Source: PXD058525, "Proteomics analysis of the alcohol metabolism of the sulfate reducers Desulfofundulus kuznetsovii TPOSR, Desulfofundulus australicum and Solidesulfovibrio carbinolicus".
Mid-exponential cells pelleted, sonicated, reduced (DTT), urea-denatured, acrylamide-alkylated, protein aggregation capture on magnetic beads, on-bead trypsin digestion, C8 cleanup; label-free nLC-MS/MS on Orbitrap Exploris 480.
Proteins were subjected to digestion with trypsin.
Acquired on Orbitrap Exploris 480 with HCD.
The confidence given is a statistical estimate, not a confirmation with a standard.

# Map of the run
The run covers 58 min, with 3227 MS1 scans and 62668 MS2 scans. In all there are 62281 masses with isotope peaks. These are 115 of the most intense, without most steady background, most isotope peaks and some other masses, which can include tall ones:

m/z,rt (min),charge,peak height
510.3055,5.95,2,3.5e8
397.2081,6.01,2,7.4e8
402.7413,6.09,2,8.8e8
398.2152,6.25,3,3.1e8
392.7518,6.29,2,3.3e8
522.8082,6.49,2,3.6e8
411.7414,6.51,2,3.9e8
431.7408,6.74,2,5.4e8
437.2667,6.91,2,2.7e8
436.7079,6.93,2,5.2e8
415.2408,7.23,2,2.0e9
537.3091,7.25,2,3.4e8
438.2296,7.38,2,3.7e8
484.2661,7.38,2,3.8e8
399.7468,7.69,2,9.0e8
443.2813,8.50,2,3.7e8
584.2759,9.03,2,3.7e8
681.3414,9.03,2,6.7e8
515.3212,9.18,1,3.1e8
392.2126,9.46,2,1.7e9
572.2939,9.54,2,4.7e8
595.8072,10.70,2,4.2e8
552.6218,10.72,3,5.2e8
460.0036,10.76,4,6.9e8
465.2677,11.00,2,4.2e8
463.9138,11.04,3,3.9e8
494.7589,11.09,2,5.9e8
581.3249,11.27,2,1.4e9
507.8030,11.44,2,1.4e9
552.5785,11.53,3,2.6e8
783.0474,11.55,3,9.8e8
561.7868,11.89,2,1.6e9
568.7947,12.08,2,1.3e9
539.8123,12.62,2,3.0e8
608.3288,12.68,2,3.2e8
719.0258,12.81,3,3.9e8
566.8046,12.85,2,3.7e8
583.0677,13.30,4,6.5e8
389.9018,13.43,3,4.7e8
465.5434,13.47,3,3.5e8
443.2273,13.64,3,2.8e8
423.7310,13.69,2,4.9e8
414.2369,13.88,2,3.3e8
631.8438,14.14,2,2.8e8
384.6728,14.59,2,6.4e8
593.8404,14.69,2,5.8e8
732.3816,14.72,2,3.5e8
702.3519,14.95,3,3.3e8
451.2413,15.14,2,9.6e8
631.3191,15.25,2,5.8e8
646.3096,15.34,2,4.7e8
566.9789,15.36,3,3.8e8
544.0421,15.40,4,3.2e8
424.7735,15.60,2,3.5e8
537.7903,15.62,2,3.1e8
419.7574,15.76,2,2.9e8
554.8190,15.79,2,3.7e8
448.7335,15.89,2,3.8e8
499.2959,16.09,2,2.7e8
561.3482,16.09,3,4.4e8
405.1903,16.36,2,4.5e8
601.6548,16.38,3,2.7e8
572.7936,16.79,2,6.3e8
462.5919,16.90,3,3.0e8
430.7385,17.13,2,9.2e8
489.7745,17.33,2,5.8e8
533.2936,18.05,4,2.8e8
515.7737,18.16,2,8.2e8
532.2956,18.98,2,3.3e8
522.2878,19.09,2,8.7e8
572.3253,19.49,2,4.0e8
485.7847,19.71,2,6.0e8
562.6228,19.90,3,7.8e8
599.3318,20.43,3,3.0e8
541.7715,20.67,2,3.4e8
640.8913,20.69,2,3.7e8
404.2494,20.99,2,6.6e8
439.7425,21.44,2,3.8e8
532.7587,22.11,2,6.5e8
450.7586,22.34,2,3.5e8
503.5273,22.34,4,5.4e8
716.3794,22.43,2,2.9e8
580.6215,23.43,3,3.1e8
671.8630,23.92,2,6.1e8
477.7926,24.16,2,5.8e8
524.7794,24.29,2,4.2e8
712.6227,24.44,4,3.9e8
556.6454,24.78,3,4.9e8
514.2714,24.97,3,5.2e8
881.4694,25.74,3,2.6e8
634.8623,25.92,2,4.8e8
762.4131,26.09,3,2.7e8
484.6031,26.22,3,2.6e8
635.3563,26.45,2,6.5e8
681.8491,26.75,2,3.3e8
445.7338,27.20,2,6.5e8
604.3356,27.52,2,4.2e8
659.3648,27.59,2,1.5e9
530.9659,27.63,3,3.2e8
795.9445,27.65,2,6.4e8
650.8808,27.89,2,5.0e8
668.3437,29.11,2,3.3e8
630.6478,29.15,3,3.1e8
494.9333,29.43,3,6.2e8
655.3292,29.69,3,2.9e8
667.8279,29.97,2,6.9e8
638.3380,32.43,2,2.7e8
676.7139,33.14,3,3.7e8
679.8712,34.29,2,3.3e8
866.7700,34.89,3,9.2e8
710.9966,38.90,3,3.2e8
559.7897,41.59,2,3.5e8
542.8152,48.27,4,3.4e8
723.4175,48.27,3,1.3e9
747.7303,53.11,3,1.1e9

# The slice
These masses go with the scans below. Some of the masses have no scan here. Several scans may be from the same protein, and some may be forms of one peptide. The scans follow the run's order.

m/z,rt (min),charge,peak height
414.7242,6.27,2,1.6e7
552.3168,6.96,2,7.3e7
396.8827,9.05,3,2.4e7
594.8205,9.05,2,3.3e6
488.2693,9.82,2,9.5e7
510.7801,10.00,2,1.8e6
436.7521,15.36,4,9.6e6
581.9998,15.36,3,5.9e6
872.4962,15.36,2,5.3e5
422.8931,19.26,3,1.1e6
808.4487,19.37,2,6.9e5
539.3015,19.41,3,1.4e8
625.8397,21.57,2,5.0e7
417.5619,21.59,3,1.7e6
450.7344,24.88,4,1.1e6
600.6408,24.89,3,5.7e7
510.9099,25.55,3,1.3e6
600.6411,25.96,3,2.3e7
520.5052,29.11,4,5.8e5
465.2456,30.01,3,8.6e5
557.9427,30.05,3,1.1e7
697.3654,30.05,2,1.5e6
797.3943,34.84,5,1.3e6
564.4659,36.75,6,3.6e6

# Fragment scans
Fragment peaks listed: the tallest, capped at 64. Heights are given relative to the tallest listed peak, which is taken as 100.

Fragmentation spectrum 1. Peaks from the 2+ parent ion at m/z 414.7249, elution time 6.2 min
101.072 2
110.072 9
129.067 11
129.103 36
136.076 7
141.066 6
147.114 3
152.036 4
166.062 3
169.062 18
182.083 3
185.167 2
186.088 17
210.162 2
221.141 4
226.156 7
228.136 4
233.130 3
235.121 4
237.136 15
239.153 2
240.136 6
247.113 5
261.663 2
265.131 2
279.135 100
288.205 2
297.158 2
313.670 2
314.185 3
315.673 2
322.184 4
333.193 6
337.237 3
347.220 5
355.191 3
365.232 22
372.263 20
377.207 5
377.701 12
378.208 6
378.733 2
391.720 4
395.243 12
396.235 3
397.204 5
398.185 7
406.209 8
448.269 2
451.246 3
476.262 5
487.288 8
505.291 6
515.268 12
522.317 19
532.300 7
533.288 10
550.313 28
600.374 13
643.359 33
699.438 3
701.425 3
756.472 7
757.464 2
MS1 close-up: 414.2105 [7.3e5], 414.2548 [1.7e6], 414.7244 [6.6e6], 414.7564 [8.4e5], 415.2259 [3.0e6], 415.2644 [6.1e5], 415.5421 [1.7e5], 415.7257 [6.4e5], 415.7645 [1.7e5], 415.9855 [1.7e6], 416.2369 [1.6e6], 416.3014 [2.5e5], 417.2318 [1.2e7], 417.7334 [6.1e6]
Top candidate: GQKVHPY
Estimated probability: 80%
Protein: Small ribosomal subunit protein uS3 (rpsC, A0A4P6HMI5, Solidesulfovibrio carbinolicus), if the peptide is right
Peak labels: 182.083 y1+; 279.135 y2+; 515.268 y4+; 643.359 y5+; 322.184 y5++; 186.088 b2+; 314.185 b3+; 550.313 b5+; 398.185 y3-H2O+; 313.670 y5-NH3++; 377.701 y6-NH3++; 169.062 b2-NH3+; 297.158 b3-NH3+; 395.243 b4-H2O+; 532.300 b5-H2O+; 533.288 b5-NH3+; 315.673 b6-NH3++; 522.317 a5+; 406.209 p-NH3++; 235.121 int HP; 237.136 int VH; 365.232 int KVH; 101.072 imm Q; 110.072 imm H; 136.076 imm Y

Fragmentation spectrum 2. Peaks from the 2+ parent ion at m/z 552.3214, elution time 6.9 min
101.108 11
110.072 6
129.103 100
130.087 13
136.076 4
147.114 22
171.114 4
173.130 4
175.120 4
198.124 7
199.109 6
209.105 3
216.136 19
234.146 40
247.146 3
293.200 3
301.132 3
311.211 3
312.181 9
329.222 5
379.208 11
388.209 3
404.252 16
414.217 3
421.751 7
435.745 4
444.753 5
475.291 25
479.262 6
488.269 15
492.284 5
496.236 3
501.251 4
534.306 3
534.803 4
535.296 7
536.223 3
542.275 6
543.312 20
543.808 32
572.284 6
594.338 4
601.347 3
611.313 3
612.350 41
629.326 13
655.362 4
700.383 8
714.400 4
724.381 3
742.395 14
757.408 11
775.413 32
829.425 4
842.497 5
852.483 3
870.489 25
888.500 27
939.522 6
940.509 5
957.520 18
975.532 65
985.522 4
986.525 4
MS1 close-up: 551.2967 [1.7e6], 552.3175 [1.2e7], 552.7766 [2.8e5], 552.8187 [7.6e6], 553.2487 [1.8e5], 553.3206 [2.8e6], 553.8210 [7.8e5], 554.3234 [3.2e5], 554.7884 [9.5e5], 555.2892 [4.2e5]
Top candidate: KSLYHAGISK
Estimated probability: 90%
Protein: Small ribosomal subunit protein uS3 (rpsC, A0A4P6HMI5, Solidesulfovibrio carbinolicus)
Peak labels: 147.114 y1+; 234.146 y2+; 404.252 y4+; 475.291 y5+; 612.350 y6+; 775.413 y7+; 388.209 y7++; 888.500 y8+; 444.753 y8++; 975.532 y9+; 488.269 y9++; 216.136 b2+; 329.222 b3+; 492.284 b4+; 700.383 b6+; 757.408 b7+; 379.208 b7++; 870.489 b8+; 435.745 b8++; 957.520 b9+; 479.262 b9++; 129.103 y1-H2O+; 130.087 y1-NH3+; 594.338 y6-H2O+; 198.124 b2-H2O+; 199.109 b2-NH3+; 311.211 b3-H2O+; 852.483 b8-H2O+; 101.108 a1+; 842.497 a8+; 543.312 p-H2O++; 543.808 p-NH3++; 171.114 int GI; 209.105 int HA; 301.132 int YH; 414.217 int LYH; 501.251 int SLYH; 110.072 imm H; 136.076 imm Y

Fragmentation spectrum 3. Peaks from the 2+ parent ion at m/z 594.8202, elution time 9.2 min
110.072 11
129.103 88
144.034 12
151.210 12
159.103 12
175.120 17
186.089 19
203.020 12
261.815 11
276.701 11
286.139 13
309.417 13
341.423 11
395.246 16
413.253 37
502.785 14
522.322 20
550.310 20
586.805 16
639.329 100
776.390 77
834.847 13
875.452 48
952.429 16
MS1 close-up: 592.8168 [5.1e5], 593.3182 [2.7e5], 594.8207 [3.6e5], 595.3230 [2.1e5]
Top candidate: GQKVHPYGFR
Estimated probability: 99%
Protein: Small ribosomal subunit protein uS3 (rpsC, A0A4P6HMI5, Solidesulfovibrio carbinolicus)
Peak labels: 175.120 y1+; 639.329 y5+; 776.390 y6+; 875.452 y7+; 186.089 b2+; 413.253 b4+; 550.310 b5+; 395.246 b4-H2O+; 110.072 imm H

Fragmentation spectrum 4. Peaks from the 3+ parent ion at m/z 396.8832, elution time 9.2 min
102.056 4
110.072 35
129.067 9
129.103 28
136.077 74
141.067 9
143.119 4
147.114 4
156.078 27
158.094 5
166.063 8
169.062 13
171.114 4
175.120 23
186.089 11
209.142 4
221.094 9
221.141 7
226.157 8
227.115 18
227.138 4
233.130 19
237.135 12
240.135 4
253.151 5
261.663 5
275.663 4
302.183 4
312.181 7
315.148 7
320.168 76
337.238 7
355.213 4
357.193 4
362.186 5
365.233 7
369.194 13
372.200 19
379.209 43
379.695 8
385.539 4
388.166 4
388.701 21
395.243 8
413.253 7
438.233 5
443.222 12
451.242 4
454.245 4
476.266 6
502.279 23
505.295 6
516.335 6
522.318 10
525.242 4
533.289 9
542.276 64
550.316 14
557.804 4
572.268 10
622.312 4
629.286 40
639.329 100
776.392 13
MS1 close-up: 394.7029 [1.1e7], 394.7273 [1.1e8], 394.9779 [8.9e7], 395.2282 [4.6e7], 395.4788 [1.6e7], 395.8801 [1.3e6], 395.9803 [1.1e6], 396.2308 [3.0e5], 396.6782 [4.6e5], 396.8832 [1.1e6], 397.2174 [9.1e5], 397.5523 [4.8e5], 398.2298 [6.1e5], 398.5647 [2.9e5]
The same neutral mass as scan 3, at another charge and at about the same time. Shared peaks include scan 3's b2+, b4+, b5+, y1+, y5+ and y6+.
Top candidate: GQKVHPYGFR
Estimated probability: 99%
Protein: Small ribosomal subunit protein uS3 (rpsC, A0A4P6HMI5, Solidesulfovibrio carbinolicus)
Peak labels: 175.120 y1+; 379.209 y3+; 542.276 y4+; 639.329 y5+; 320.168 y5++; 776.392 y6+; 388.701 y6++; 438.233 y7++; 502.279 y8++; 186.089 b2+; 413.253 b4+; 550.316 b5+; 275.663 b5++; 362.186 y3-NH3+; 525.242 y4-NH3+; 622.312 y5-NH3+; 557.804 y9-NH3++; 169.062 b2-NH3+; 395.243 b4-H2O+; 533.289 b5-NH3+; 158.094 a2+; 522.318 a5+; 209.142 int VH-CO; 221.094 int YG; 237.135 int VH; 365.233 int KVH; 110.072 imm H; 136.077 imm Y

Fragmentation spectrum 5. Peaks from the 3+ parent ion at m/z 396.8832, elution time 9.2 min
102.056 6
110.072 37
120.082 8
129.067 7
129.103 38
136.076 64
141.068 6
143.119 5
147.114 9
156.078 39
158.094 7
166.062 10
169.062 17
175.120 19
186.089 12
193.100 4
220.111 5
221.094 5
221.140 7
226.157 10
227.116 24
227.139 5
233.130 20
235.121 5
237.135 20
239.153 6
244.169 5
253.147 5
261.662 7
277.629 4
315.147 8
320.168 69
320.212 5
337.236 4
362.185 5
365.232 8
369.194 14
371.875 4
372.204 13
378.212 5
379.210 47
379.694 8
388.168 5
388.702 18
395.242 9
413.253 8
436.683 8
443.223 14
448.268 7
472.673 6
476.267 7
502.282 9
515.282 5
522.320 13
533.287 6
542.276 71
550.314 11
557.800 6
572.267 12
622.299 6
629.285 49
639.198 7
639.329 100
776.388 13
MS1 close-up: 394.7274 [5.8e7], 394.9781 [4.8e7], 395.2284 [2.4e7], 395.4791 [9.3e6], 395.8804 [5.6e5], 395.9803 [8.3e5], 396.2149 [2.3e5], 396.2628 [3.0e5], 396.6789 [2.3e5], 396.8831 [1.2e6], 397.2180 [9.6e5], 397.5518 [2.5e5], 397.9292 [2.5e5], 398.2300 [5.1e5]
The same precursor as scan 4 and at about the same time. Recurring here: scan 4's y1+, y3+, y4+, y5+, y5++, y6+, y6++ and y8++.
Top candidate: GQKVHPYGFR
Estimated probability: 99%
Protein: Small ribosomal subunit protein uS3 (rpsC, A0A4P6HMI5, Solidesulfovibrio carbinolicus)
Peak labels: 175.120 y1+; 379.210 y3+; 542.276 y4+; 639.329 y5+; 320.168 y5++; 776.388 y6+; 388.702 y6++; 502.282 y8++; 186.089 b2+; 413.253 b4+; 550.314 b5+; 362.185 y3-NH3+; 622.299 y5-NH3+; 557.800 y9-NH3++; 169.062 b2-NH3+; 395.242 b4-H2O+; 533.287 b5-NH3+; 158.094 a2+; 522.320 a5+; 193.100 int YG-CO; 221.094 int YG; 235.121 int HP; 237.135 int VH; 365.232 int KVH; 110.072 imm H; 120.082 imm F; 136.076 imm Y

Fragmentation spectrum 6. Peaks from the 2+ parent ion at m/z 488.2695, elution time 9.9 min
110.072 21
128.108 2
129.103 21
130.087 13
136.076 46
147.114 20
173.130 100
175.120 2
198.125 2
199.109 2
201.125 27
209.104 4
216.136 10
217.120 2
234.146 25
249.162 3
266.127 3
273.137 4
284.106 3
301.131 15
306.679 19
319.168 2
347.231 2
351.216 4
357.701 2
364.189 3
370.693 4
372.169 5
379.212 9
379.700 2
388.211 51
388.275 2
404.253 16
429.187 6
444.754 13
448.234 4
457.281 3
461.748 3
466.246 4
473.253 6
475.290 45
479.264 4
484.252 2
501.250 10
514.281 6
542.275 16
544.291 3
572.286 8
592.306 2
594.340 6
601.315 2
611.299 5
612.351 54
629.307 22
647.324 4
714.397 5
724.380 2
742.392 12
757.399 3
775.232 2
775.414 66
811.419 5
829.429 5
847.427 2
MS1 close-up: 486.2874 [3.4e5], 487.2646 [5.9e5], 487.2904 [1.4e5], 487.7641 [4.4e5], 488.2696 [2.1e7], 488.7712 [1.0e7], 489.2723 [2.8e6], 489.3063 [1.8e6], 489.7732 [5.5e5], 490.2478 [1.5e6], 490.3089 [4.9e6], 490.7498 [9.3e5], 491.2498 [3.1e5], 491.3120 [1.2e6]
Against scan 2, this peptide measures about 128.10 Da lighter. The peaks in common include scan 2's y1+, y2+, y4+, y5+, y6+, y7+, y7++ and y8++. Moved by the same mass: that scan's b3+ to 201.125 (b2+ here), b4+ to 364.189 (b3+ here), b6+ to 572.286 (b5+ here), b7+ to 629.307 (b6+ here), b8+ to 742.392 (b7+ here).
Top candidate: SLYHAGISK
Estimated probability: 99%
Protein: Small ribosomal subunit protein uS3 (rpsC, A0A4P6HMI5, Solidesulfovibrio carbinolicus)
Peak labels: 147.114 y1+; 234.146 y2+; 347.231 y3+; 404.253 y4+; 475.290 y5+; 612.351 y6+; 306.679 y6++; 775.414 y7+; 388.211 y7++; 444.754 y8++; 201.125 b2+; 364.189 b3+; 501.250 b4+; 572.286 b5+; 629.307 b6+; 742.392 b7+; 829.429 b8+; 129.103 y1-H2O+; 130.087 y1-NH3+; 216.136 y2-H2O+; 217.120 y2-NH3+; 457.281 y5-H2O+; 594.340 y6-H2O+; 757.399 y7-H2O+; 379.700 y7-NH3++; 611.299 b6-H2O+; 724.380 b7-H2O+; 811.419 b8-H2O+; 173.130 a2+; 473.253 a4+; 544.291 a5+; 601.315 a6+; 714.397 a7+; 479.264 p-H2O++; 209.104 int HA; 266.127 int HAG; 273.137 int YH-CO; 301.131 int YH; 372.169 int YHA; 379.212 int HAGI; 110.072 imm H; 136.076 imm Y

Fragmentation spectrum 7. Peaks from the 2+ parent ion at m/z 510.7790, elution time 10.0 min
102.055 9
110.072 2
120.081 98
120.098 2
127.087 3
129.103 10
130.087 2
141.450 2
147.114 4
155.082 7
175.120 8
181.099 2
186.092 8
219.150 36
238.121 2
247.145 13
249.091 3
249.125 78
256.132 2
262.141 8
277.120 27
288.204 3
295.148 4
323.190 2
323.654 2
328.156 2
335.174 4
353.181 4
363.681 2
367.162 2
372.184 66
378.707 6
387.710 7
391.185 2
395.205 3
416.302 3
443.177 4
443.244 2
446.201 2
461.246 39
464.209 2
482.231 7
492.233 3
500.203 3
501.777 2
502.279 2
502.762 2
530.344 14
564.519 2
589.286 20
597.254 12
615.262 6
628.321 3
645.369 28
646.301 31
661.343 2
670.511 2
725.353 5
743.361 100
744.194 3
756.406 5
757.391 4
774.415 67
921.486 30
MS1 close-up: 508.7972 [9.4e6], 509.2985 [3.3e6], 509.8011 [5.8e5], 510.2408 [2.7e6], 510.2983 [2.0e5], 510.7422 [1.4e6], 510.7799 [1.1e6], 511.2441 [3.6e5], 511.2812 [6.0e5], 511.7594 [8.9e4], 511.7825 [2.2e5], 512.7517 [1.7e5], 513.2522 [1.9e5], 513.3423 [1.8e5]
Top candidate: VFEDNKIR
Estimated probability: 99%
Protein: Small ribosomal subunit protein uS3 (rpsC, A0A4P6HMI5, Solidesulfovibrio carbinolicus)
Peak labels: 175.120 y1+; 288.204 y2+; 416.302 y3+; 530.344 y4+; 645.369 y5+; 323.190 y5++; 774.415 y6+; 387.710 y6++; 921.486 y7+; 461.246 y7++; 247.145 b2+; 756.406 y6-H2O+; 757.391 y6-NH3+; 378.707 y6-H2O++; 219.150 a2+; 501.777 p-H2O++; 249.125 int FE-CO; 277.120 int FE; 102.055 imm E; 120.081 imm F; 502.279 p-H2O++ isotope

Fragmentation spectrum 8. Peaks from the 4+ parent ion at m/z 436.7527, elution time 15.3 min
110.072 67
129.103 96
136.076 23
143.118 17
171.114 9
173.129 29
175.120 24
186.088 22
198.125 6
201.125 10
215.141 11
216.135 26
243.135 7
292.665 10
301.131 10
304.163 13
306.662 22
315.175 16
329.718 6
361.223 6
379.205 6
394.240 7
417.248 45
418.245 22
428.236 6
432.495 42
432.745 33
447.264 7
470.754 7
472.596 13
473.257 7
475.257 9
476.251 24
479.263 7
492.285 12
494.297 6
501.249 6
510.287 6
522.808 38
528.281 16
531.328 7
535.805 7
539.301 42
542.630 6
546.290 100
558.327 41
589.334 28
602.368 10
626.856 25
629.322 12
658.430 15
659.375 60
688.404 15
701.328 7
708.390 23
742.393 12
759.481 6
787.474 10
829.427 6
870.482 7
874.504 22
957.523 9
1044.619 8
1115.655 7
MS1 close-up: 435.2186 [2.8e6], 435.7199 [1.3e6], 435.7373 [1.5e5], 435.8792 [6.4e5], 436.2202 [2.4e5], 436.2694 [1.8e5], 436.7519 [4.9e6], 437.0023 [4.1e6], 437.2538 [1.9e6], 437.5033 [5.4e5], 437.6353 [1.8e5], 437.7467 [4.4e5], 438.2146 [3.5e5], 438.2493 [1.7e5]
Against scan 2, this peptide measures about 640.35 Da heavier. Recurring here: that scan's b2+, b4+, b7++, b8+, b9+ and b9++. Shifted by that mass, divided by the ion's charge: that scan's y1+ to 787.474 (y6+ here), y2+ to 874.504 (y7+ here), y4+ to 1044.619 (y9+ here), y5+ to 1115.655 (y10+ here), y7++ to 708.390 (y12++ here).
Top candidate: KSLYHAGISKIEIER
Estimated probability: 99%
Protein: Small ribosomal subunit protein uS3 (rpsC, A0A4P6HMI5, Solidesulfovibrio carbinolicus)
Peak labels: 175.120 y1+; 304.163 y2+; 417.248 y3+; 546.290 y4+; 659.375 y5+; 787.474 y6+; 394.240 y6++; 874.504 y7+; 494.297 y8++; 1044.619 y9+; 522.808 y9++; 1115.655 y10+; 558.327 y10++; 626.856 y11++; 708.390 y12++; 472.596 y12+++; 510.287 y13+++; 539.301 y14+++; 216.135 b2+; 492.285 b4+; 315.175 b5++; 379.205 b7++; 870.482 b8+; 957.523 b9+; 479.263 b9++; 528.281 y4-H2O+; 198.125 b2-H2O+; 475.257 b4-NH3+; 306.662 b5-NH3++; 470.754 b9-NH3++; 432.495 p-NH3++++; 143.118 int GI-CO; 171.114 int GI; 173.129 int SL-CO; 201.125 int SL; 215.141 int IE-CO; 243.135 int IE; 301.131 int YH; 501.249 int SLYH; 110.072 imm H; 136.076 imm Y; 432.745 p-NH3++++ isotope

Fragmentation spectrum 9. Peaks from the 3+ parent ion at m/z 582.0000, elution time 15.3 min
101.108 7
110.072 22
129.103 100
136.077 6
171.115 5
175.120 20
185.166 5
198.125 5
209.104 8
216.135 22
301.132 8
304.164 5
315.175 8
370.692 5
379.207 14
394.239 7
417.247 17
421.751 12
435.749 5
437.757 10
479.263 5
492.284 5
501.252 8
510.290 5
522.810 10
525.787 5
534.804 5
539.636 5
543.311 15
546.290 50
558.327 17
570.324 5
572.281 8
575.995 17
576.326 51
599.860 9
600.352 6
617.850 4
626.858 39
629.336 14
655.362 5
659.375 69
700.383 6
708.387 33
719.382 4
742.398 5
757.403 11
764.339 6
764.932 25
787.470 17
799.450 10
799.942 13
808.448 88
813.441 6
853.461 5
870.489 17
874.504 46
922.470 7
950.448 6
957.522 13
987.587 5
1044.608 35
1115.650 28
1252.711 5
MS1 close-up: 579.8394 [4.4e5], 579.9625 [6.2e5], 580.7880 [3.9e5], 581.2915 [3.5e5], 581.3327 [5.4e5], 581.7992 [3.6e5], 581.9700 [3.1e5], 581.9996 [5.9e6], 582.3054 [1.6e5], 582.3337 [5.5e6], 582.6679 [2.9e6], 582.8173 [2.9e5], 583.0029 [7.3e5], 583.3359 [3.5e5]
The same neutral mass as scan 8, at another charge and at about the same time. Shared peaks include scan 8's y7+, y9+, y9++, y10+, y10++, y11++, y12++ and y13+++.
Top candidate: KSLYHAGISKIEIER
Estimated probability: 99%
Protein: Small ribosomal subunit protein uS3 (rpsC, A0A4P6HMI5, Solidesulfovibrio carbinolicus)
Peak labels: 175.120 y1+; 304.164 y2+; 417.247 y3+; 546.290 y4+; 659.375 y5+; 787.470 y6+; 394.239 y6++; 874.504 y7+; 437.757 y7++; 987.587 y8+; 1044.608 y9+; 522.810 y9++; 1115.650 y10+; 558.327 y10++; 1252.711 y11+; 626.858 y11++; 708.387 y12++; 764.932 y13++; 510.290 y13+++; 808.448 y14++; 216.135 b2+; 492.284 b4+; 315.175 b5++; 700.383 b6+; 757.403 b7+; 379.207 b7++; 870.489 b8+; 435.749 b8++; 957.522 b9+; 479.263 b9++; 543.311 b10++; 599.860 b11++; 617.850 y11-H2O++; 799.450 y14-H2O++; 799.942 y14-NH3++; 198.125 b2-H2O+; 370.692 b7-NH3++; 853.461 b8-NH3+; 534.804 b10-NH3++; 101.108 a1+; 575.995 p-H2O+++; 576.326 p-NH3+++; 171.115 int GI; 209.104 int HA; 301.132 int YH; 501.252 int SLYH; 110.072 imm H; 136.077 imm Y

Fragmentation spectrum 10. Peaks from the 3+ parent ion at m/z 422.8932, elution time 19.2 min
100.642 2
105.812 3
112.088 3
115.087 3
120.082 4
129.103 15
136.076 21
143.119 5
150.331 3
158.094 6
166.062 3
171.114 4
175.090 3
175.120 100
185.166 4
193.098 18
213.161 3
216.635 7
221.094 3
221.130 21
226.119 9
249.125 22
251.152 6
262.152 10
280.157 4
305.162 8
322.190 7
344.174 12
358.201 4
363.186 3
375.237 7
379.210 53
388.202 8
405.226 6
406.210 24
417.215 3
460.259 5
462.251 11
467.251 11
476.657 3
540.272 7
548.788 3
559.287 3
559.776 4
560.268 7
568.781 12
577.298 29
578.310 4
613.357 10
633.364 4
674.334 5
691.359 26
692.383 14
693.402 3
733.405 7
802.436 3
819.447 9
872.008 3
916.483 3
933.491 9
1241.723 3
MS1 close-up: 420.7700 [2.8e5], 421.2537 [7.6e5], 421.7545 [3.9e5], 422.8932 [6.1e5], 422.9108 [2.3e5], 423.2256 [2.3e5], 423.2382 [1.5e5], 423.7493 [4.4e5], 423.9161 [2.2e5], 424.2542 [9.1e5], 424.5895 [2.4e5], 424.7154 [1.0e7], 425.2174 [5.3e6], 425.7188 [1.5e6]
Top candidate: LGYNKNW(+15.99)LSR
Estimated probability: 75%
Protein: Small ribosomal subunit protein uS3 (rpsC, A0A4P6HMI5, Solidesulfovibrio carbinolicus), if the peptide is right
Peak labels: 175.120 y1+; 262.152 y2+; 375.237 y3+; 691.359 y5+; 819.447 y6+; 933.491 y7+; 467.251 y7++; 548.788 y8++; 577.298 y9++; 171.114 b2+; 158.094 y1-NH3+; 280.157 y4-H2O++; 674.334 y5-NH3+; 802.436 y6-NH3+; 916.483 y7-NH3+; 540.272 y8-NH3++; 568.781 y9-NH3++; 559.287 b5-NH3+; 143.119 a2+; 417.215 p-NH3+++; 193.098 int GY-CO; 221.094 int GY; 406.210 int YNK; 112.088 imm R-NH3; 136.076 imm Y

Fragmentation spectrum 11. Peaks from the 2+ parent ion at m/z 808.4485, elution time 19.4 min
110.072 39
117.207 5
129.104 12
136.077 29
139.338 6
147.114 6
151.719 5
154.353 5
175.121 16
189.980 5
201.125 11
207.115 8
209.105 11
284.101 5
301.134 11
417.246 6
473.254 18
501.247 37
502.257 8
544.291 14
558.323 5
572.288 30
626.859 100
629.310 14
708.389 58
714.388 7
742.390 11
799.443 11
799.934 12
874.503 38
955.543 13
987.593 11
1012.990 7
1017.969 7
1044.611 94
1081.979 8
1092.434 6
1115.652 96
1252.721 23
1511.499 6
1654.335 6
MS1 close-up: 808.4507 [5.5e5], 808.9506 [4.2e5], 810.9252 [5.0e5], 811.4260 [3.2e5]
Relative to scan 9, this peptide measures about 128.10 Da lighter. The peaks in common include that scan's y7+, y8+, y9+, y10+, y10++, y11+, y11++ and y12++. Shifted by that mass: that scan's b6+ to 572.288 (b5+ here), b7+ to 629.310 (b6+ here), b8+ to 742.390 (b7+ here).
Top candidate: SLYHAGISKIEIER
Estimated probability: 99%
Protein: Small ribosomal subunit protein uS3 (rpsC, A0A4P6HMI5, Solidesulfovibrio carbinolicus)
Peak labels: 175.121 y1+; 417.246 y3+; 874.503 y7+; 987.593 y8+; 1044.611 y9+; 1115.652 y10+; 558.323 y10++; 1252.721 y11+; 626.859 y11++; 708.389 y12++; 201.125 b2+; 501.247 b4+; 572.288 b5+; 629.310 b6+; 742.390 b7+; 473.254 a4+; 544.291 a5+; 799.443 p-H2O++; 799.934 p-NH3++; 209.105 int HA; 301.134 int YH; 110.072 imm H; 136.077 imm Y

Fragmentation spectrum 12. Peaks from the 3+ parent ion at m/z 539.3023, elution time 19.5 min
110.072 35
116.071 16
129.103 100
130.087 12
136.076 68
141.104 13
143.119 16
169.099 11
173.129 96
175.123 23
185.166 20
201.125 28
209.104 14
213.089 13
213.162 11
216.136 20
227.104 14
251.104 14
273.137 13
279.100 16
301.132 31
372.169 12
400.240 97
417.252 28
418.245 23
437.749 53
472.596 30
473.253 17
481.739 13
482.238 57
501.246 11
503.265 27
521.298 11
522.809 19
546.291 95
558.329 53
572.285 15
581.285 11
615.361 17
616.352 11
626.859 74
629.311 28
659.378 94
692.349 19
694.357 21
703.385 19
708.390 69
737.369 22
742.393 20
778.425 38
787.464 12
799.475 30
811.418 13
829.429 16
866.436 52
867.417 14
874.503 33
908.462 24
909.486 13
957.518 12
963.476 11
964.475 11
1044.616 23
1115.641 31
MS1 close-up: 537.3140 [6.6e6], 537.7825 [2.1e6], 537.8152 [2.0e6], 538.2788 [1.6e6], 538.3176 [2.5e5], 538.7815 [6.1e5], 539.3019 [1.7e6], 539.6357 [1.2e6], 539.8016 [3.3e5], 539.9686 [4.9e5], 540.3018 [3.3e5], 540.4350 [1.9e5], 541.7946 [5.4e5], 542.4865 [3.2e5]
The same neutral mass as scan 11, in a different charge state and at about the same time. Recurring here: that scan's y1+, y3+, y7+, y9+, y10+, y10++, y11++ and y12++.
Top candidate: SLYHAGISKIEIER
Estimated probability: 99%
Protein: Small ribosomal subunit protein uS3 (rpsC, A0A4P6HMI5, Solidesulfovibrio carbinolicus)
Peak labels: 175.123 y1+; 417.252 y3+; 546.291 y4+; 659.378 y5+; 787.464 y6+; 874.503 y7+; 437.749 y7++; 1044.616 y9+; 522.809 y9++; 1115.641 y10+; 558.329 y10++; 626.859 y11++; 708.390 y12++; 472.596 y12+++; 201.125 b2+; 501.246 b4+; 572.285 b5+; 629.311 b6+; 742.393 b7+; 829.429 b8+; 957.518 b9+; 811.418 b8-H2O+; 173.129 a2+; 473.253 a4+; 209.104 int HA; 216.136 int SK; 273.137 int YH-CO; 301.132 int YH; 372.169 int YHA; 110.072 imm H; 136.076 imm Y

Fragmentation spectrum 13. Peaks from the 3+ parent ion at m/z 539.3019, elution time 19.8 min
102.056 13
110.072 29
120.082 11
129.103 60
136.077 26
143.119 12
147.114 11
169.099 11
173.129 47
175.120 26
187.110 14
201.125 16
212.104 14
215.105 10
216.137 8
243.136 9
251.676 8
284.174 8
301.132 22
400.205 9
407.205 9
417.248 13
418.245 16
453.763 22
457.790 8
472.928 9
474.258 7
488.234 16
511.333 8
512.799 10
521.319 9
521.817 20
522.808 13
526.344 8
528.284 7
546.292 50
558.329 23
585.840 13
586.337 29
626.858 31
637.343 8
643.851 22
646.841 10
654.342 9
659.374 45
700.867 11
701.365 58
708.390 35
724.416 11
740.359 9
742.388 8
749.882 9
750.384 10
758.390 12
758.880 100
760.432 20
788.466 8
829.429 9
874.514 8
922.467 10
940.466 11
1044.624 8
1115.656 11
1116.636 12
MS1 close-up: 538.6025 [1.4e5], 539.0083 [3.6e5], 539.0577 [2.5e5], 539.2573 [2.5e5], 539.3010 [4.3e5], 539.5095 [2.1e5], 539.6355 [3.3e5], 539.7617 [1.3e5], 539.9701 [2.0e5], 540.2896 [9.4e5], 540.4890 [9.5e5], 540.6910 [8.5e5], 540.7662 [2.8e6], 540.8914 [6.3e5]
The same precursor as scan 12 and at about the same time. The peaks in common include that scan's y5+, y7+, y9+, y9++, y10+, y10++, y11++ and y12++.
Top candidate: SLYHAGISKIEIER
Estimated probability: 99%
Protein: Small ribosomal subunit protein uS3 (rpsC, A0A4P6HMI5, Solidesulfovibrio carbinolicus)
Peak labels: 175.120 y1+; 417.248 y3+; 546.292 y4+; 659.374 y5+; 874.514 y7+; 1044.624 y9+; 522.808 y9++; 1115.656 y10+; 558.329 y10++; 626.858 y11++; 418.245 y11+++; 708.390 y12++; 201.125 b2+; 742.388 b7+; 829.429 b8+; 528.284 y4-H2O+; 173.129 a2+; 102.056 imm E; 110.072 imm H; 136.077 imm Y

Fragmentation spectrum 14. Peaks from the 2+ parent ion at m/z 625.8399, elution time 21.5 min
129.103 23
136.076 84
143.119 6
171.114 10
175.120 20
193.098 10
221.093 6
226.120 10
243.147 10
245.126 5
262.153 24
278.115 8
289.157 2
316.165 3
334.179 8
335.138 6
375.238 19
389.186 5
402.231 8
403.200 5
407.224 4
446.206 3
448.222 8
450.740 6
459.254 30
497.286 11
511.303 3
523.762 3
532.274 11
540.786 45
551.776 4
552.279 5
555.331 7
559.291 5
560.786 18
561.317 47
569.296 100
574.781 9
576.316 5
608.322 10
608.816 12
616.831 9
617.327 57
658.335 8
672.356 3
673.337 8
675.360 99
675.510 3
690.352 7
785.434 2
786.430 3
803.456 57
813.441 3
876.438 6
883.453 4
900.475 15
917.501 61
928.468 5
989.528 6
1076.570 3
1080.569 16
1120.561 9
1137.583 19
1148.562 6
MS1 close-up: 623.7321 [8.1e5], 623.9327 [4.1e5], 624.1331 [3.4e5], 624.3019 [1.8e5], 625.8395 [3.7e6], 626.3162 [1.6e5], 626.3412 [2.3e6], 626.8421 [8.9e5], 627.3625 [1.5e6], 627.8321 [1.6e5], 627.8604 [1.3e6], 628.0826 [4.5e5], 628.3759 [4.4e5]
Top candidate: LGYNKNWLSR
Estimated probability: 99%
Protein: Small ribosomal subunit protein uS3 (rpsC, A0A4P6HMI5, Solidesulfovibrio carbinolicus)
Peak labels: 175.120 y1+; 262.153 y2+; 375.238 y3+; 561.317 y4+; 675.360 y5+; 803.456 y6+; 402.231 y6++; 917.501 y7+; 459.254 y7++; 1080.569 y8+; 540.786 y8++; 1137.583 y9+; 569.296 y9++; 171.114 b2+; 334.179 b3+; 448.222 b4+; 576.316 b5+; 876.438 b7+; 989.528 b8+; 245.126 y2-NH3+; 658.335 y5-NH3+; 786.430 y6-NH3+; 900.475 y7-NH3+; 450.740 y7-NH3++; 532.274 y8-NH3++; 1120.561 y9-NH3+; 560.786 y9-NH3++; 316.165 b3-H2O+; 559.291 b5-NH3+; 672.356 b6-H2O+; 673.337 b6-NH3+; 143.119 a2+; 616.831 p-H2O++; 617.327 p-NH3++; 193.098 int GY-CO; 221.093 int GY; 243.147 int NK; 278.115 int YN; 335.138 int GYN; 136.076 imm Y

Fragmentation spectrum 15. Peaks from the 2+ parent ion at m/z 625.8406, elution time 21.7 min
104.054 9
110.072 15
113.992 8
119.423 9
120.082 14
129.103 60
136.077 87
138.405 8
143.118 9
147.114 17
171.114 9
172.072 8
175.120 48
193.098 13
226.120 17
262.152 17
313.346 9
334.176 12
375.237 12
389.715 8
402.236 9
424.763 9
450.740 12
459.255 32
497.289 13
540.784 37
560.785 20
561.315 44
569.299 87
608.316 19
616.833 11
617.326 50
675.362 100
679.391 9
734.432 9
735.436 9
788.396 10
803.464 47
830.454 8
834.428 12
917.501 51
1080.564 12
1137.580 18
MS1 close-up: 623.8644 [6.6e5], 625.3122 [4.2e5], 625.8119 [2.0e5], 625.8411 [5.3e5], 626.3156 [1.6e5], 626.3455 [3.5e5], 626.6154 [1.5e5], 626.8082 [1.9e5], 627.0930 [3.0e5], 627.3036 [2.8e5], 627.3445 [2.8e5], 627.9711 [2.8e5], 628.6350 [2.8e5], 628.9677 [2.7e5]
The same precursor as scan 14 and at about the same time. Shared peaks include scan 14's y6+, y6++, y7+, y7++, y8+, y8++, y9+ and y9++.
Top candidate: LGYNKNWLSR
Estimated probability: 99%
Protein: Small ribosomal subunit protein uS3 (rpsC, A0A4P6HMI5, Solidesulfovibrio carbinolicus)
Peak labels: 175.120 y1+; 262.152 y2+; 375.237 y3+; 561.315 y4+; 675.362 y5+; 803.464 y6+; 402.236 y6++; 917.501 y7+; 459.255 y7++; 1080.564 y8+; 540.784 y8++; 1137.580 y9+; 569.299 y9++; 171.114 b2+; 334.176 b3+; 450.740 y7-NH3++; 560.785 y9-NH3++; 143.118 a2+; 616.833 p-H2O++; 617.326 p-NH3++; 136.077 imm Y

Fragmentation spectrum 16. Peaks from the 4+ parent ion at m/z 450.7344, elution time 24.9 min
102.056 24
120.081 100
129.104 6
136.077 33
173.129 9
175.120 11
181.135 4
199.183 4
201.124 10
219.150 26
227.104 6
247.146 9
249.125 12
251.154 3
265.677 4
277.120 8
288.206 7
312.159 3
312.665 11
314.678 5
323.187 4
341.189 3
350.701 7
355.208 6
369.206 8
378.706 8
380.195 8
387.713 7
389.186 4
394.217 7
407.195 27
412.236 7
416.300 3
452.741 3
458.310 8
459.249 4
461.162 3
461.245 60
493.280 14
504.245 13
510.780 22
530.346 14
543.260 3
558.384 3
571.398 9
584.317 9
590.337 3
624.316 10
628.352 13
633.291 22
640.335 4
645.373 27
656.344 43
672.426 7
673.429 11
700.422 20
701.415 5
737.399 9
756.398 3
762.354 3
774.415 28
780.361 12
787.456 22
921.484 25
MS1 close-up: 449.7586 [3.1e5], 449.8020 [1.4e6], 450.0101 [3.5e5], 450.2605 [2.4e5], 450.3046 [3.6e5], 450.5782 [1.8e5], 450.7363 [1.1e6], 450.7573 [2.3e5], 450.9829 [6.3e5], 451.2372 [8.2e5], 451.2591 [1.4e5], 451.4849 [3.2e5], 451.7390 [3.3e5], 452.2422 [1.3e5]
Against scan 7, this peptide measures about 779.37 Da heavier. The peaks in common include scan 7's y3+, y4+, y5+, y5++, y6+, y6++, y7+ and y7++.
Top candidate: KDYPEFVFEDNKIR
Estimated probability: 99%
Protein: Small ribosomal subunit protein uS3 (rpsC, A0A4P6HMI5, Solidesulfovibrio carbinolicus)
Peak labels: 175.120 y1+; 288.206 y2+; 416.300 y3+; 530.346 y4+; 265.677 y4++; 645.373 y5+; 323.187 y5++; 774.415 y6+; 387.713 y6++; 921.484 y7+; 461.245 y7++; 510.780 y8++; 584.317 y9++; 407.195 b3+; 504.245 b4+; 633.291 b5+; 780.361 b6+; 628.352 y5-NH3+; 314.678 y5-NH3++; 756.398 y6-H2O+; 378.706 y6-H2O++; 227.104 b2-NH3+; 389.186 b3-H2O+; 762.354 b6-H2O+; 219.150 int FV-CO; 247.146 int FV; 249.125 int EF-CO; 277.120 int EF; 394.217 int FVF; 102.056 imm E; 120.081 imm F; 136.077 imm Y

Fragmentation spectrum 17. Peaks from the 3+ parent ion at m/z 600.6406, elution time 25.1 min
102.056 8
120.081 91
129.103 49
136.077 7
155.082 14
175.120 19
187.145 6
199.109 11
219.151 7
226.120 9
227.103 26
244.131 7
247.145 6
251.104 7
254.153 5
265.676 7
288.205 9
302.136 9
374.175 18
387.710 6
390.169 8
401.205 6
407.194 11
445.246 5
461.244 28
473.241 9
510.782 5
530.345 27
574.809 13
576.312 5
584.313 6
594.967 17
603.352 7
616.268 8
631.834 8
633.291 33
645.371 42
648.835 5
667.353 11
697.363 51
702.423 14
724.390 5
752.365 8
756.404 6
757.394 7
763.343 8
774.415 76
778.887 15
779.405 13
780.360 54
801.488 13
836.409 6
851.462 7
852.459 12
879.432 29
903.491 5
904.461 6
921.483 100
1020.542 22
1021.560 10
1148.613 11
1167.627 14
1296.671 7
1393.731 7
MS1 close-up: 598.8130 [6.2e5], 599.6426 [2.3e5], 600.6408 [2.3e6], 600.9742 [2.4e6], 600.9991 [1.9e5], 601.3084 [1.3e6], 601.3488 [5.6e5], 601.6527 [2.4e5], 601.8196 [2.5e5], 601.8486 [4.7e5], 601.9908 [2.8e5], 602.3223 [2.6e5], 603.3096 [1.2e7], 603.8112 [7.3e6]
Same neutral mass as scan 16, at another charge and at about the same time. The peaks in common include scan 16's y4++, y5+, y6+, y6++, y7+, y7++, y8++ and y9++.
Top candidate: KDYPEFVFEDNKIR
Estimated probability: 99%
Protein: Small ribosomal subunit protein uS3 (rpsC, A0A4P6HMI5, Solidesulfovibrio carbinolicus)
Peak labels: 175.120 y1+; 288.205 y2+; 530.345 y4+; 265.676 y4++; 645.371 y5+; 774.415 y6+; 387.710 y6++; 921.483 y7+; 461.244 y7++; 1020.542 y8+; 510.782 y8++; 1167.627 y9+; 584.313 y9++; 1296.671 y10+; 648.835 y10++; 1393.731 y11+; 697.363 y11++; 778.887 y12++; 836.409 y13++; 244.131 b2+; 407.194 b3+; 633.291 b5+; 780.360 b6+; 879.432 b7+; 756.404 y6-H2O+; 757.394 y6-NH3+; 904.461 y7-NH3+; 226.120 b2-H2O+; 227.103 b2-NH3+; 390.169 b3-NH3+; 616.268 b5-NH3+; 763.343 b6-NH3+; 752.365 a6+; 594.967 p-NH3+++; 219.151 int FV-CO; 247.145 int FV; 374.175 int PEF; 473.241 int PEFV; 102.056 imm E; 120.081 imm F; 136.077 imm Y

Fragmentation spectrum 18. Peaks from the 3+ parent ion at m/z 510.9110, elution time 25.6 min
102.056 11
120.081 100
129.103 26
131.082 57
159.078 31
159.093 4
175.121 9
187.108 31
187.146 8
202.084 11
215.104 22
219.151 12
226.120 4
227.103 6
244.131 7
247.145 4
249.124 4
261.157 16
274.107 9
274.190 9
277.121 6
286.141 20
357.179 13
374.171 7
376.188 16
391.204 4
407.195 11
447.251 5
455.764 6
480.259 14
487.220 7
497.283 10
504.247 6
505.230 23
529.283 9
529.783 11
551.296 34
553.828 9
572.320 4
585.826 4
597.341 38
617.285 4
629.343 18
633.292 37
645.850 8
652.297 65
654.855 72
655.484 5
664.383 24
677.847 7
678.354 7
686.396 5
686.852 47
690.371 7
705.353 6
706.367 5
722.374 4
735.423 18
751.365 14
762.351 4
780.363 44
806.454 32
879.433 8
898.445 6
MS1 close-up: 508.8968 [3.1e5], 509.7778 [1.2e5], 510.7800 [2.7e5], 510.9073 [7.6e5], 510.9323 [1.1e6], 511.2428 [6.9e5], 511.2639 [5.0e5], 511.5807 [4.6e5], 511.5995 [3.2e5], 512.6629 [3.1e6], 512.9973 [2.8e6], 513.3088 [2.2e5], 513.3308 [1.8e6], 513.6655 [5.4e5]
Relative to scan 17, this peptide measures about 269.19 Da lighter. Recurring here: that scan's b2+, b3+, b5+, b6+ and b7+. Shifted by that mass, divided by the ion's charge: that scan's y4+ to 261.157 (y2+ here), y4++ to 131.082 (y2++ here), y5+ to 376.188 (y3+ here), y6+ to 505.230 (y4+ here), y7+ to 652.297 (y5+ here).
Top candidate: KDYPEFVFEDNK
Estimated probability: 99%
Protein: Small ribosomal subunit protein uS3 (rpsC, A0A4P6HMI5, Solidesulfovibrio carbinolicus)
Peak labels: 261.157 y2+; 131.082 y2++; 376.188 y3+; 505.230 y4+; 652.297 y5+; 751.365 y6+; 898.445 y7+; 244.131 b2+; 407.195 b3+; 504.247 b4+; 633.292 b5+; 780.363 b6+; 879.433 b7+; 129.103 y1-H2O+; 226.120 b2-H2O+; 227.103 b2-NH3+; 487.220 b4-NH3+; 762.351 b6-H2O+; 374.171 int PEF; 102.056 imm E; 120.081 imm F

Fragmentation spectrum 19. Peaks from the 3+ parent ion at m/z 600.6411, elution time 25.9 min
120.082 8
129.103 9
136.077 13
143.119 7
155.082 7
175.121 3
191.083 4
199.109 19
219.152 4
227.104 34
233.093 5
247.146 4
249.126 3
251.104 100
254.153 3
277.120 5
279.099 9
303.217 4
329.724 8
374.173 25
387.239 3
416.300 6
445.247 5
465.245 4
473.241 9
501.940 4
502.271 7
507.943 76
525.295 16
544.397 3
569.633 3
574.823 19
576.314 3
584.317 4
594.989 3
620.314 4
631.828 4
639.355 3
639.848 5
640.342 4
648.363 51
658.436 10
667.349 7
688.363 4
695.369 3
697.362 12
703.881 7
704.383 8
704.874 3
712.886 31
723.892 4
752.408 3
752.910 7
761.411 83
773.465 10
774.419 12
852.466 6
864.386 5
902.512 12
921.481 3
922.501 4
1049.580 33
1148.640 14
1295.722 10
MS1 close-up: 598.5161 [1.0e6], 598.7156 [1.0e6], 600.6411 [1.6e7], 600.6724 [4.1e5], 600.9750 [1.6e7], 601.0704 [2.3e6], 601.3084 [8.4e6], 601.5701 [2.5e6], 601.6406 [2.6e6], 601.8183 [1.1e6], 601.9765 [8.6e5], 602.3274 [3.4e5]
Top candidate: DYPEFVFEDNKIRK
Estimated probability: 99%
Protein: Small ribosomal subunit protein uS3 (rpsC, A0A4P6HMI5, Solidesulfovibrio carbinolicus)
Peak labels: 303.217 y2+; 416.300 y3+; 544.397 y4+; 658.436 y5+; 329.724 y5++; 773.465 y6+; 387.239 y6++; 902.512 y7+; 1049.580 y8+; 525.295 y8++; 1148.640 y9+; 574.823 y9++; 1295.722 y10+; 648.363 y10++; 712.886 y11++; 761.411 y12++; 507.943 y12+++; 279.099 b2+; 129.103 y1-H2O+; 639.355 y10-H2O++; 639.848 y10-NH3++; 703.881 y11-H2O++; 752.408 y12-H2O++; 251.104 a2+; 199.109 int PE-CO; 219.152 int FV-CO; 227.104 int PE; 247.146 int FV; 249.126 int EF-CO; 277.120 int EF; 374.173 int PEF; 473.241 int PEFV; 620.314 int PEFVF; 120.082 imm F; 136.077 imm Y; 704.383 y11-H2O++ isotope

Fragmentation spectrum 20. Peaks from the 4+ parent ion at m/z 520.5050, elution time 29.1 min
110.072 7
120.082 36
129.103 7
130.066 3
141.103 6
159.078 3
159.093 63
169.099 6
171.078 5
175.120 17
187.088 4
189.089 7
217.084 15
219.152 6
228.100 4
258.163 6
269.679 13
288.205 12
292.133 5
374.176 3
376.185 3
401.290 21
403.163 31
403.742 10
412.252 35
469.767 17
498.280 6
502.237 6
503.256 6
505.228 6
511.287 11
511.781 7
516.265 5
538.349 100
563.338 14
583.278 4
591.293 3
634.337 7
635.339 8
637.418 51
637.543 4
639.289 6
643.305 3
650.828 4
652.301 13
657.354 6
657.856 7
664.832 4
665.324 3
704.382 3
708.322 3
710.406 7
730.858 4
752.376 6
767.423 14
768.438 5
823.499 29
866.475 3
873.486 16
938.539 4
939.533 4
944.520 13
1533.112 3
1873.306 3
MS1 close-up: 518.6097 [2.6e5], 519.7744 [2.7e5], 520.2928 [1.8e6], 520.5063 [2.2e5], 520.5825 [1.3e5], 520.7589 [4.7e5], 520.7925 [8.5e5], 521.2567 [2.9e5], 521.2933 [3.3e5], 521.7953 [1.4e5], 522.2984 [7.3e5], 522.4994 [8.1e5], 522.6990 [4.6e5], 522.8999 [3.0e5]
Against scan 18, the neutral mass is about 548.28 Da heavier. The peaks in common include that scan's y3+, y4+ and y5+.
Top candidate: WFSKKDYPEFVFEDNK
Estimated probability: 85%
Protein: Small ribosomal subunit protein uS3 (rpsC, A0A4P6HMI5, Solidesulfovibrio carbinolicus)
Peak labels: 376.185 y3+; 505.228 y4+; 652.301 y5+; 591.293 b9++; 664.832 b10++; 129.103 y1-H2O+; 120.082 imm F; 159.093 imm W
Further peaks fit a co-eluting peptide: TDWVHLLR/2 at m/z 520.29, with 175.120 y1+; 217.084 b2+; 288.205 y2+; 401.290 y3+; 403.163 b3+; 502.237 b4+; 538.349 y4+; 637.418 y5+; 823.499 y6+

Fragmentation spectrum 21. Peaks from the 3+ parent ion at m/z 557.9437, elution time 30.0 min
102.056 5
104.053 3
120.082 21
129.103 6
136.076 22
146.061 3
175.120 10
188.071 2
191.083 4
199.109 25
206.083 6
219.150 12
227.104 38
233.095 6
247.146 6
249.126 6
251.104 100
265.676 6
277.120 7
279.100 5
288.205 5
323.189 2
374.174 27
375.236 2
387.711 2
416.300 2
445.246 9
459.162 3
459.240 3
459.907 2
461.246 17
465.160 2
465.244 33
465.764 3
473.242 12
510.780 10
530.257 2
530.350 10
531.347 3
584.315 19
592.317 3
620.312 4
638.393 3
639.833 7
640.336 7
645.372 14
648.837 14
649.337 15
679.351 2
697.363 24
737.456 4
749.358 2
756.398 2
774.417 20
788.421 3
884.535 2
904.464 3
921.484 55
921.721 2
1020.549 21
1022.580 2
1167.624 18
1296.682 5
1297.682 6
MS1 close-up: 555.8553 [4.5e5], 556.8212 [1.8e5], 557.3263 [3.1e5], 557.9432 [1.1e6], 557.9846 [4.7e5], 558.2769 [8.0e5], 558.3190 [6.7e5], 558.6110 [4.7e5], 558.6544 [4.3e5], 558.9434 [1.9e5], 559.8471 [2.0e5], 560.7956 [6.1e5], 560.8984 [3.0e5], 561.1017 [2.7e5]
Compared with scan 17, the neutral mass is about 128.09 Da lighter. The peaks in common include scan 17's y7+, y7++, y8+, y8++, y9+, y9++, y10++ and y11++. Shifted by that mass: scan 17's b3+ to 279.100 (b2+ here).
Top candidate: DYPEFVFEDNKIR
Estimated probability: 99%
Protein: Small ribosomal subunit protein uS3 (rpsC, A0A4P6HMI5, Solidesulfovibrio carbinolicus)
Peak labels: 175.120 y1+; 288.205 y2+; 416.300 y3+; 265.676 y4++; 645.372 y5+; 323.189 y5++; 774.417 y6+; 387.711 y6++; 921.484 y7+; 461.246 y7++; 1020.549 y8+; 510.780 y8++; 1167.624 y9+; 584.315 y9++; 648.837 y10++; 697.363 y11++; 465.244 y11+++; 279.100 b2+; 749.358 b12++; 756.398 y6-H2O+; 904.464 y7-NH3+; 639.833 y10-H2O++; 251.104 a2+; 199.109 int PE-CO; 219.150 int FV-CO; 227.104 int PE; 247.146 int FV; 249.126 int EF-CO; 277.120 int EF; 374.174 int PEF; 473.242 int PEFV; 620.312 int PEFVF; 102.056 imm E; 120.082 imm F; 136.076 imm Y; 640.336 y10-H2O++ isotope; 649.337 y10++ isotope

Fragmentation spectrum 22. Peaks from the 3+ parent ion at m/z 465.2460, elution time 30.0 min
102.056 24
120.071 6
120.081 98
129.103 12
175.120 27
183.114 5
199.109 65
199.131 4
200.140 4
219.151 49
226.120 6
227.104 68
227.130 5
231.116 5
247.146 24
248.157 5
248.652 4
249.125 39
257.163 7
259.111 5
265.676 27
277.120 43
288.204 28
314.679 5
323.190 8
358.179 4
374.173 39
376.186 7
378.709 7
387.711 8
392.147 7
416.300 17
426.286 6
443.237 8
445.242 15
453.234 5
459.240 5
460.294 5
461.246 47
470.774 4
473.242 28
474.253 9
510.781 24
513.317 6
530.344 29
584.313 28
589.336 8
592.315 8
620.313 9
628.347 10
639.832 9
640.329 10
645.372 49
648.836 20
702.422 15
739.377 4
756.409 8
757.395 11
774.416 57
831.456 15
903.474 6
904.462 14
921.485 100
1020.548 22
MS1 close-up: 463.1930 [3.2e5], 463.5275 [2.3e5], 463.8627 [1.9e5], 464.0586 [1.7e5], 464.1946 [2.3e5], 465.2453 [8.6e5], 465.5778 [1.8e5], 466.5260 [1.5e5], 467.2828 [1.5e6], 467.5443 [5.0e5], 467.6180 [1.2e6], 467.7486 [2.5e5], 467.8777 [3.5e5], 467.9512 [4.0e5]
Relative to scan 21, this peptide measures about 278.09 Da lighter. Shared peaks include scan 21's y6+, y6++, y7+, y7++, y8+, y8++, y9++ and y10++.
Top candidate: PEFVFEDNKIR
Estimated probability: 99%
Protein: Small ribosomal subunit protein uS3 (rpsC, A0A4P6HMI5, Solidesulfovibrio carbinolicus)
Peak labels: 175.120 y1+; 288.204 y2+; 416.300 y3+; 530.344 y4+; 265.676 y4++; 645.372 y5+; 323.190 y5++; 774.416 y6+; 387.711 y6++; 921.485 y7+; 461.246 y7++; 1020.548 y8+; 510.781 y8++; 584.313 y9++; 648.836 y10++; 227.104 b2+; 374.173 b3+; 473.242 b4+; 620.313 b5+; 200.140 y3-NH3++; 513.317 y4-NH3+; 257.163 y4-NH3++; 628.347 y5-NH3+; 314.679 y5-NH3++; 756.409 y6-H2O+; 757.395 y6-NH3+; 378.709 y6-H2O++; 903.474 y7-H2O+; 904.462 y7-NH3+; 639.832 y10-H2O++; 640.329 y10-NH3++; 199.109 a2+; 592.315 a5+; 459.240 p-H2O+++; 219.151 int FV-CO; 247.146 int FV; 249.125 int EF-CO; 259.111 int EF-H2O; 277.120 int EF; 358.179 int EFV-H2O; 376.186 int EFV; 392.147 int FED; 102.056 imm E; 120.081 imm F

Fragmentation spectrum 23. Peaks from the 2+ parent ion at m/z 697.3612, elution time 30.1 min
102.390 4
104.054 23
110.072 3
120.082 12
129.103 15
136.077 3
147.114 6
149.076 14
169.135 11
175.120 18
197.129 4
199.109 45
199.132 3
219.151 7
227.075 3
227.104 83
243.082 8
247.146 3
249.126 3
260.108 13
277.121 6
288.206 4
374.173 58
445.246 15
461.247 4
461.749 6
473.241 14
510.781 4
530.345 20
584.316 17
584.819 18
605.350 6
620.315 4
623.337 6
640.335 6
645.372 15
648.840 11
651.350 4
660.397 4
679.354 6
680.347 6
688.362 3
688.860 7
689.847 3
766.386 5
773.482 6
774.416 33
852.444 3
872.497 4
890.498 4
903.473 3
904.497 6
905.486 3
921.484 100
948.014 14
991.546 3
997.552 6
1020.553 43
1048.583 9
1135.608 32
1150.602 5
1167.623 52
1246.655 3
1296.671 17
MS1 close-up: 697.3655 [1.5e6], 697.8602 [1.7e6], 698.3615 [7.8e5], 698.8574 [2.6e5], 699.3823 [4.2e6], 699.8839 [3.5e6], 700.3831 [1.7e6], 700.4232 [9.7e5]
The same neutral mass as scan 22, in a different charge state and at about the same time. The peaks in common include scan 22's y5+, y6+, y7+, y7++, y8+, y8++, y9++ and y10++.
Top candidate: PEFVFEDNKIR
Estimated probability: 99%
Protein: Small ribosomal subunit protein uS3 (rpsC, A0A4P6HMI5, Solidesulfovibrio carbinolicus)
Peak labels: 175.120 y1+; 288.206 y2+; 530.345 y4+; 645.372 y5+; 774.416 y6+; 921.484 y7+; 461.247 y7++; 1020.553 y8+; 510.781 y8++; 1167.623 y9+; 584.316 y9++; 1296.671 y10+; 648.840 y10++; 227.104 b2+; 374.173 b3+; 473.241 b4+; 620.315 b5+; 903.473 y7-H2O+; 1150.602 y9-NH3+; 199.109 a2+; 445.246 a4+; 688.362 p-H2O++; 219.151 int FV-CO; 247.146 int FV; 249.126 int EF-CO; 277.121 int EF; 120.082 imm F; 584.819 y9++ isotope

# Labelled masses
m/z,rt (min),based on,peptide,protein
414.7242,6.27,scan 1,GQKVHPY (uncertain),"rpsC, if the peptide is right"
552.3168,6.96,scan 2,KSLYHAGISK,rpsC
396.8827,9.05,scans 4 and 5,GQKVHPYGFR,rpsC
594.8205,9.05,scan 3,GQKVHPYGFR,rpsC
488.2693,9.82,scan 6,SLYHAGISK,rpsC
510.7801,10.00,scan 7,VFEDNKIR,rpsC
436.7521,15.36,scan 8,KSLYHAGISKIEIER,rpsC
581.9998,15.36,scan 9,KSLYHAGISKIEIER,rpsC
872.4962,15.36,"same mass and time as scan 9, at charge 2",KSLYHAGISKIEIER,rpsC
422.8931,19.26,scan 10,LGYNKNW(+15.99)LSR (uncertain),"rpsC, if the peptide is right"
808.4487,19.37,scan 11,SLYHAGISKIEIER,rpsC
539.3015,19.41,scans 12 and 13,SLYHAGISKIEIER,rpsC
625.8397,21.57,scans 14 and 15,LGYNKNWLSR,rpsC
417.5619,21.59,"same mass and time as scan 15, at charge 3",LGYNKNWLSR,rpsC
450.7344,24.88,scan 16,KDYPEFVFEDNKIR,rpsC
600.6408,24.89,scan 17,KDYPEFVFEDNKIR,rpsC
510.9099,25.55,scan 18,KDYPEFVFEDNK,rpsC
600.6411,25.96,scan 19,DYPEFVFEDNKIRK,rpsC
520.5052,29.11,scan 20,WFSKKDYPEFVFEDNK,rpsC
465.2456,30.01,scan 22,PEFVFEDNKIR,rpsC
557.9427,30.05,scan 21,DYPEFVFEDNKIR,rpsC
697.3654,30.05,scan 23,PEFVFEDNKIR,rpsC
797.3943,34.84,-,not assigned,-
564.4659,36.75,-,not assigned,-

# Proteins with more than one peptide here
- Scans 2, 3, 4, 5, 6, 7, 8, 9, 11, 12, 13, 14, 15, 16, 17, 18, 19, 20, 21, 22 and 23: 13 peptides of Small ribosomal subunit protein uS3 (rpsC, A0A4P6HMI5, Solidesulfovibrio carbinolicus). These scans cover residues 2-40 and 44-58 of its 213 residues. Scans 1 and 10 may belong here too.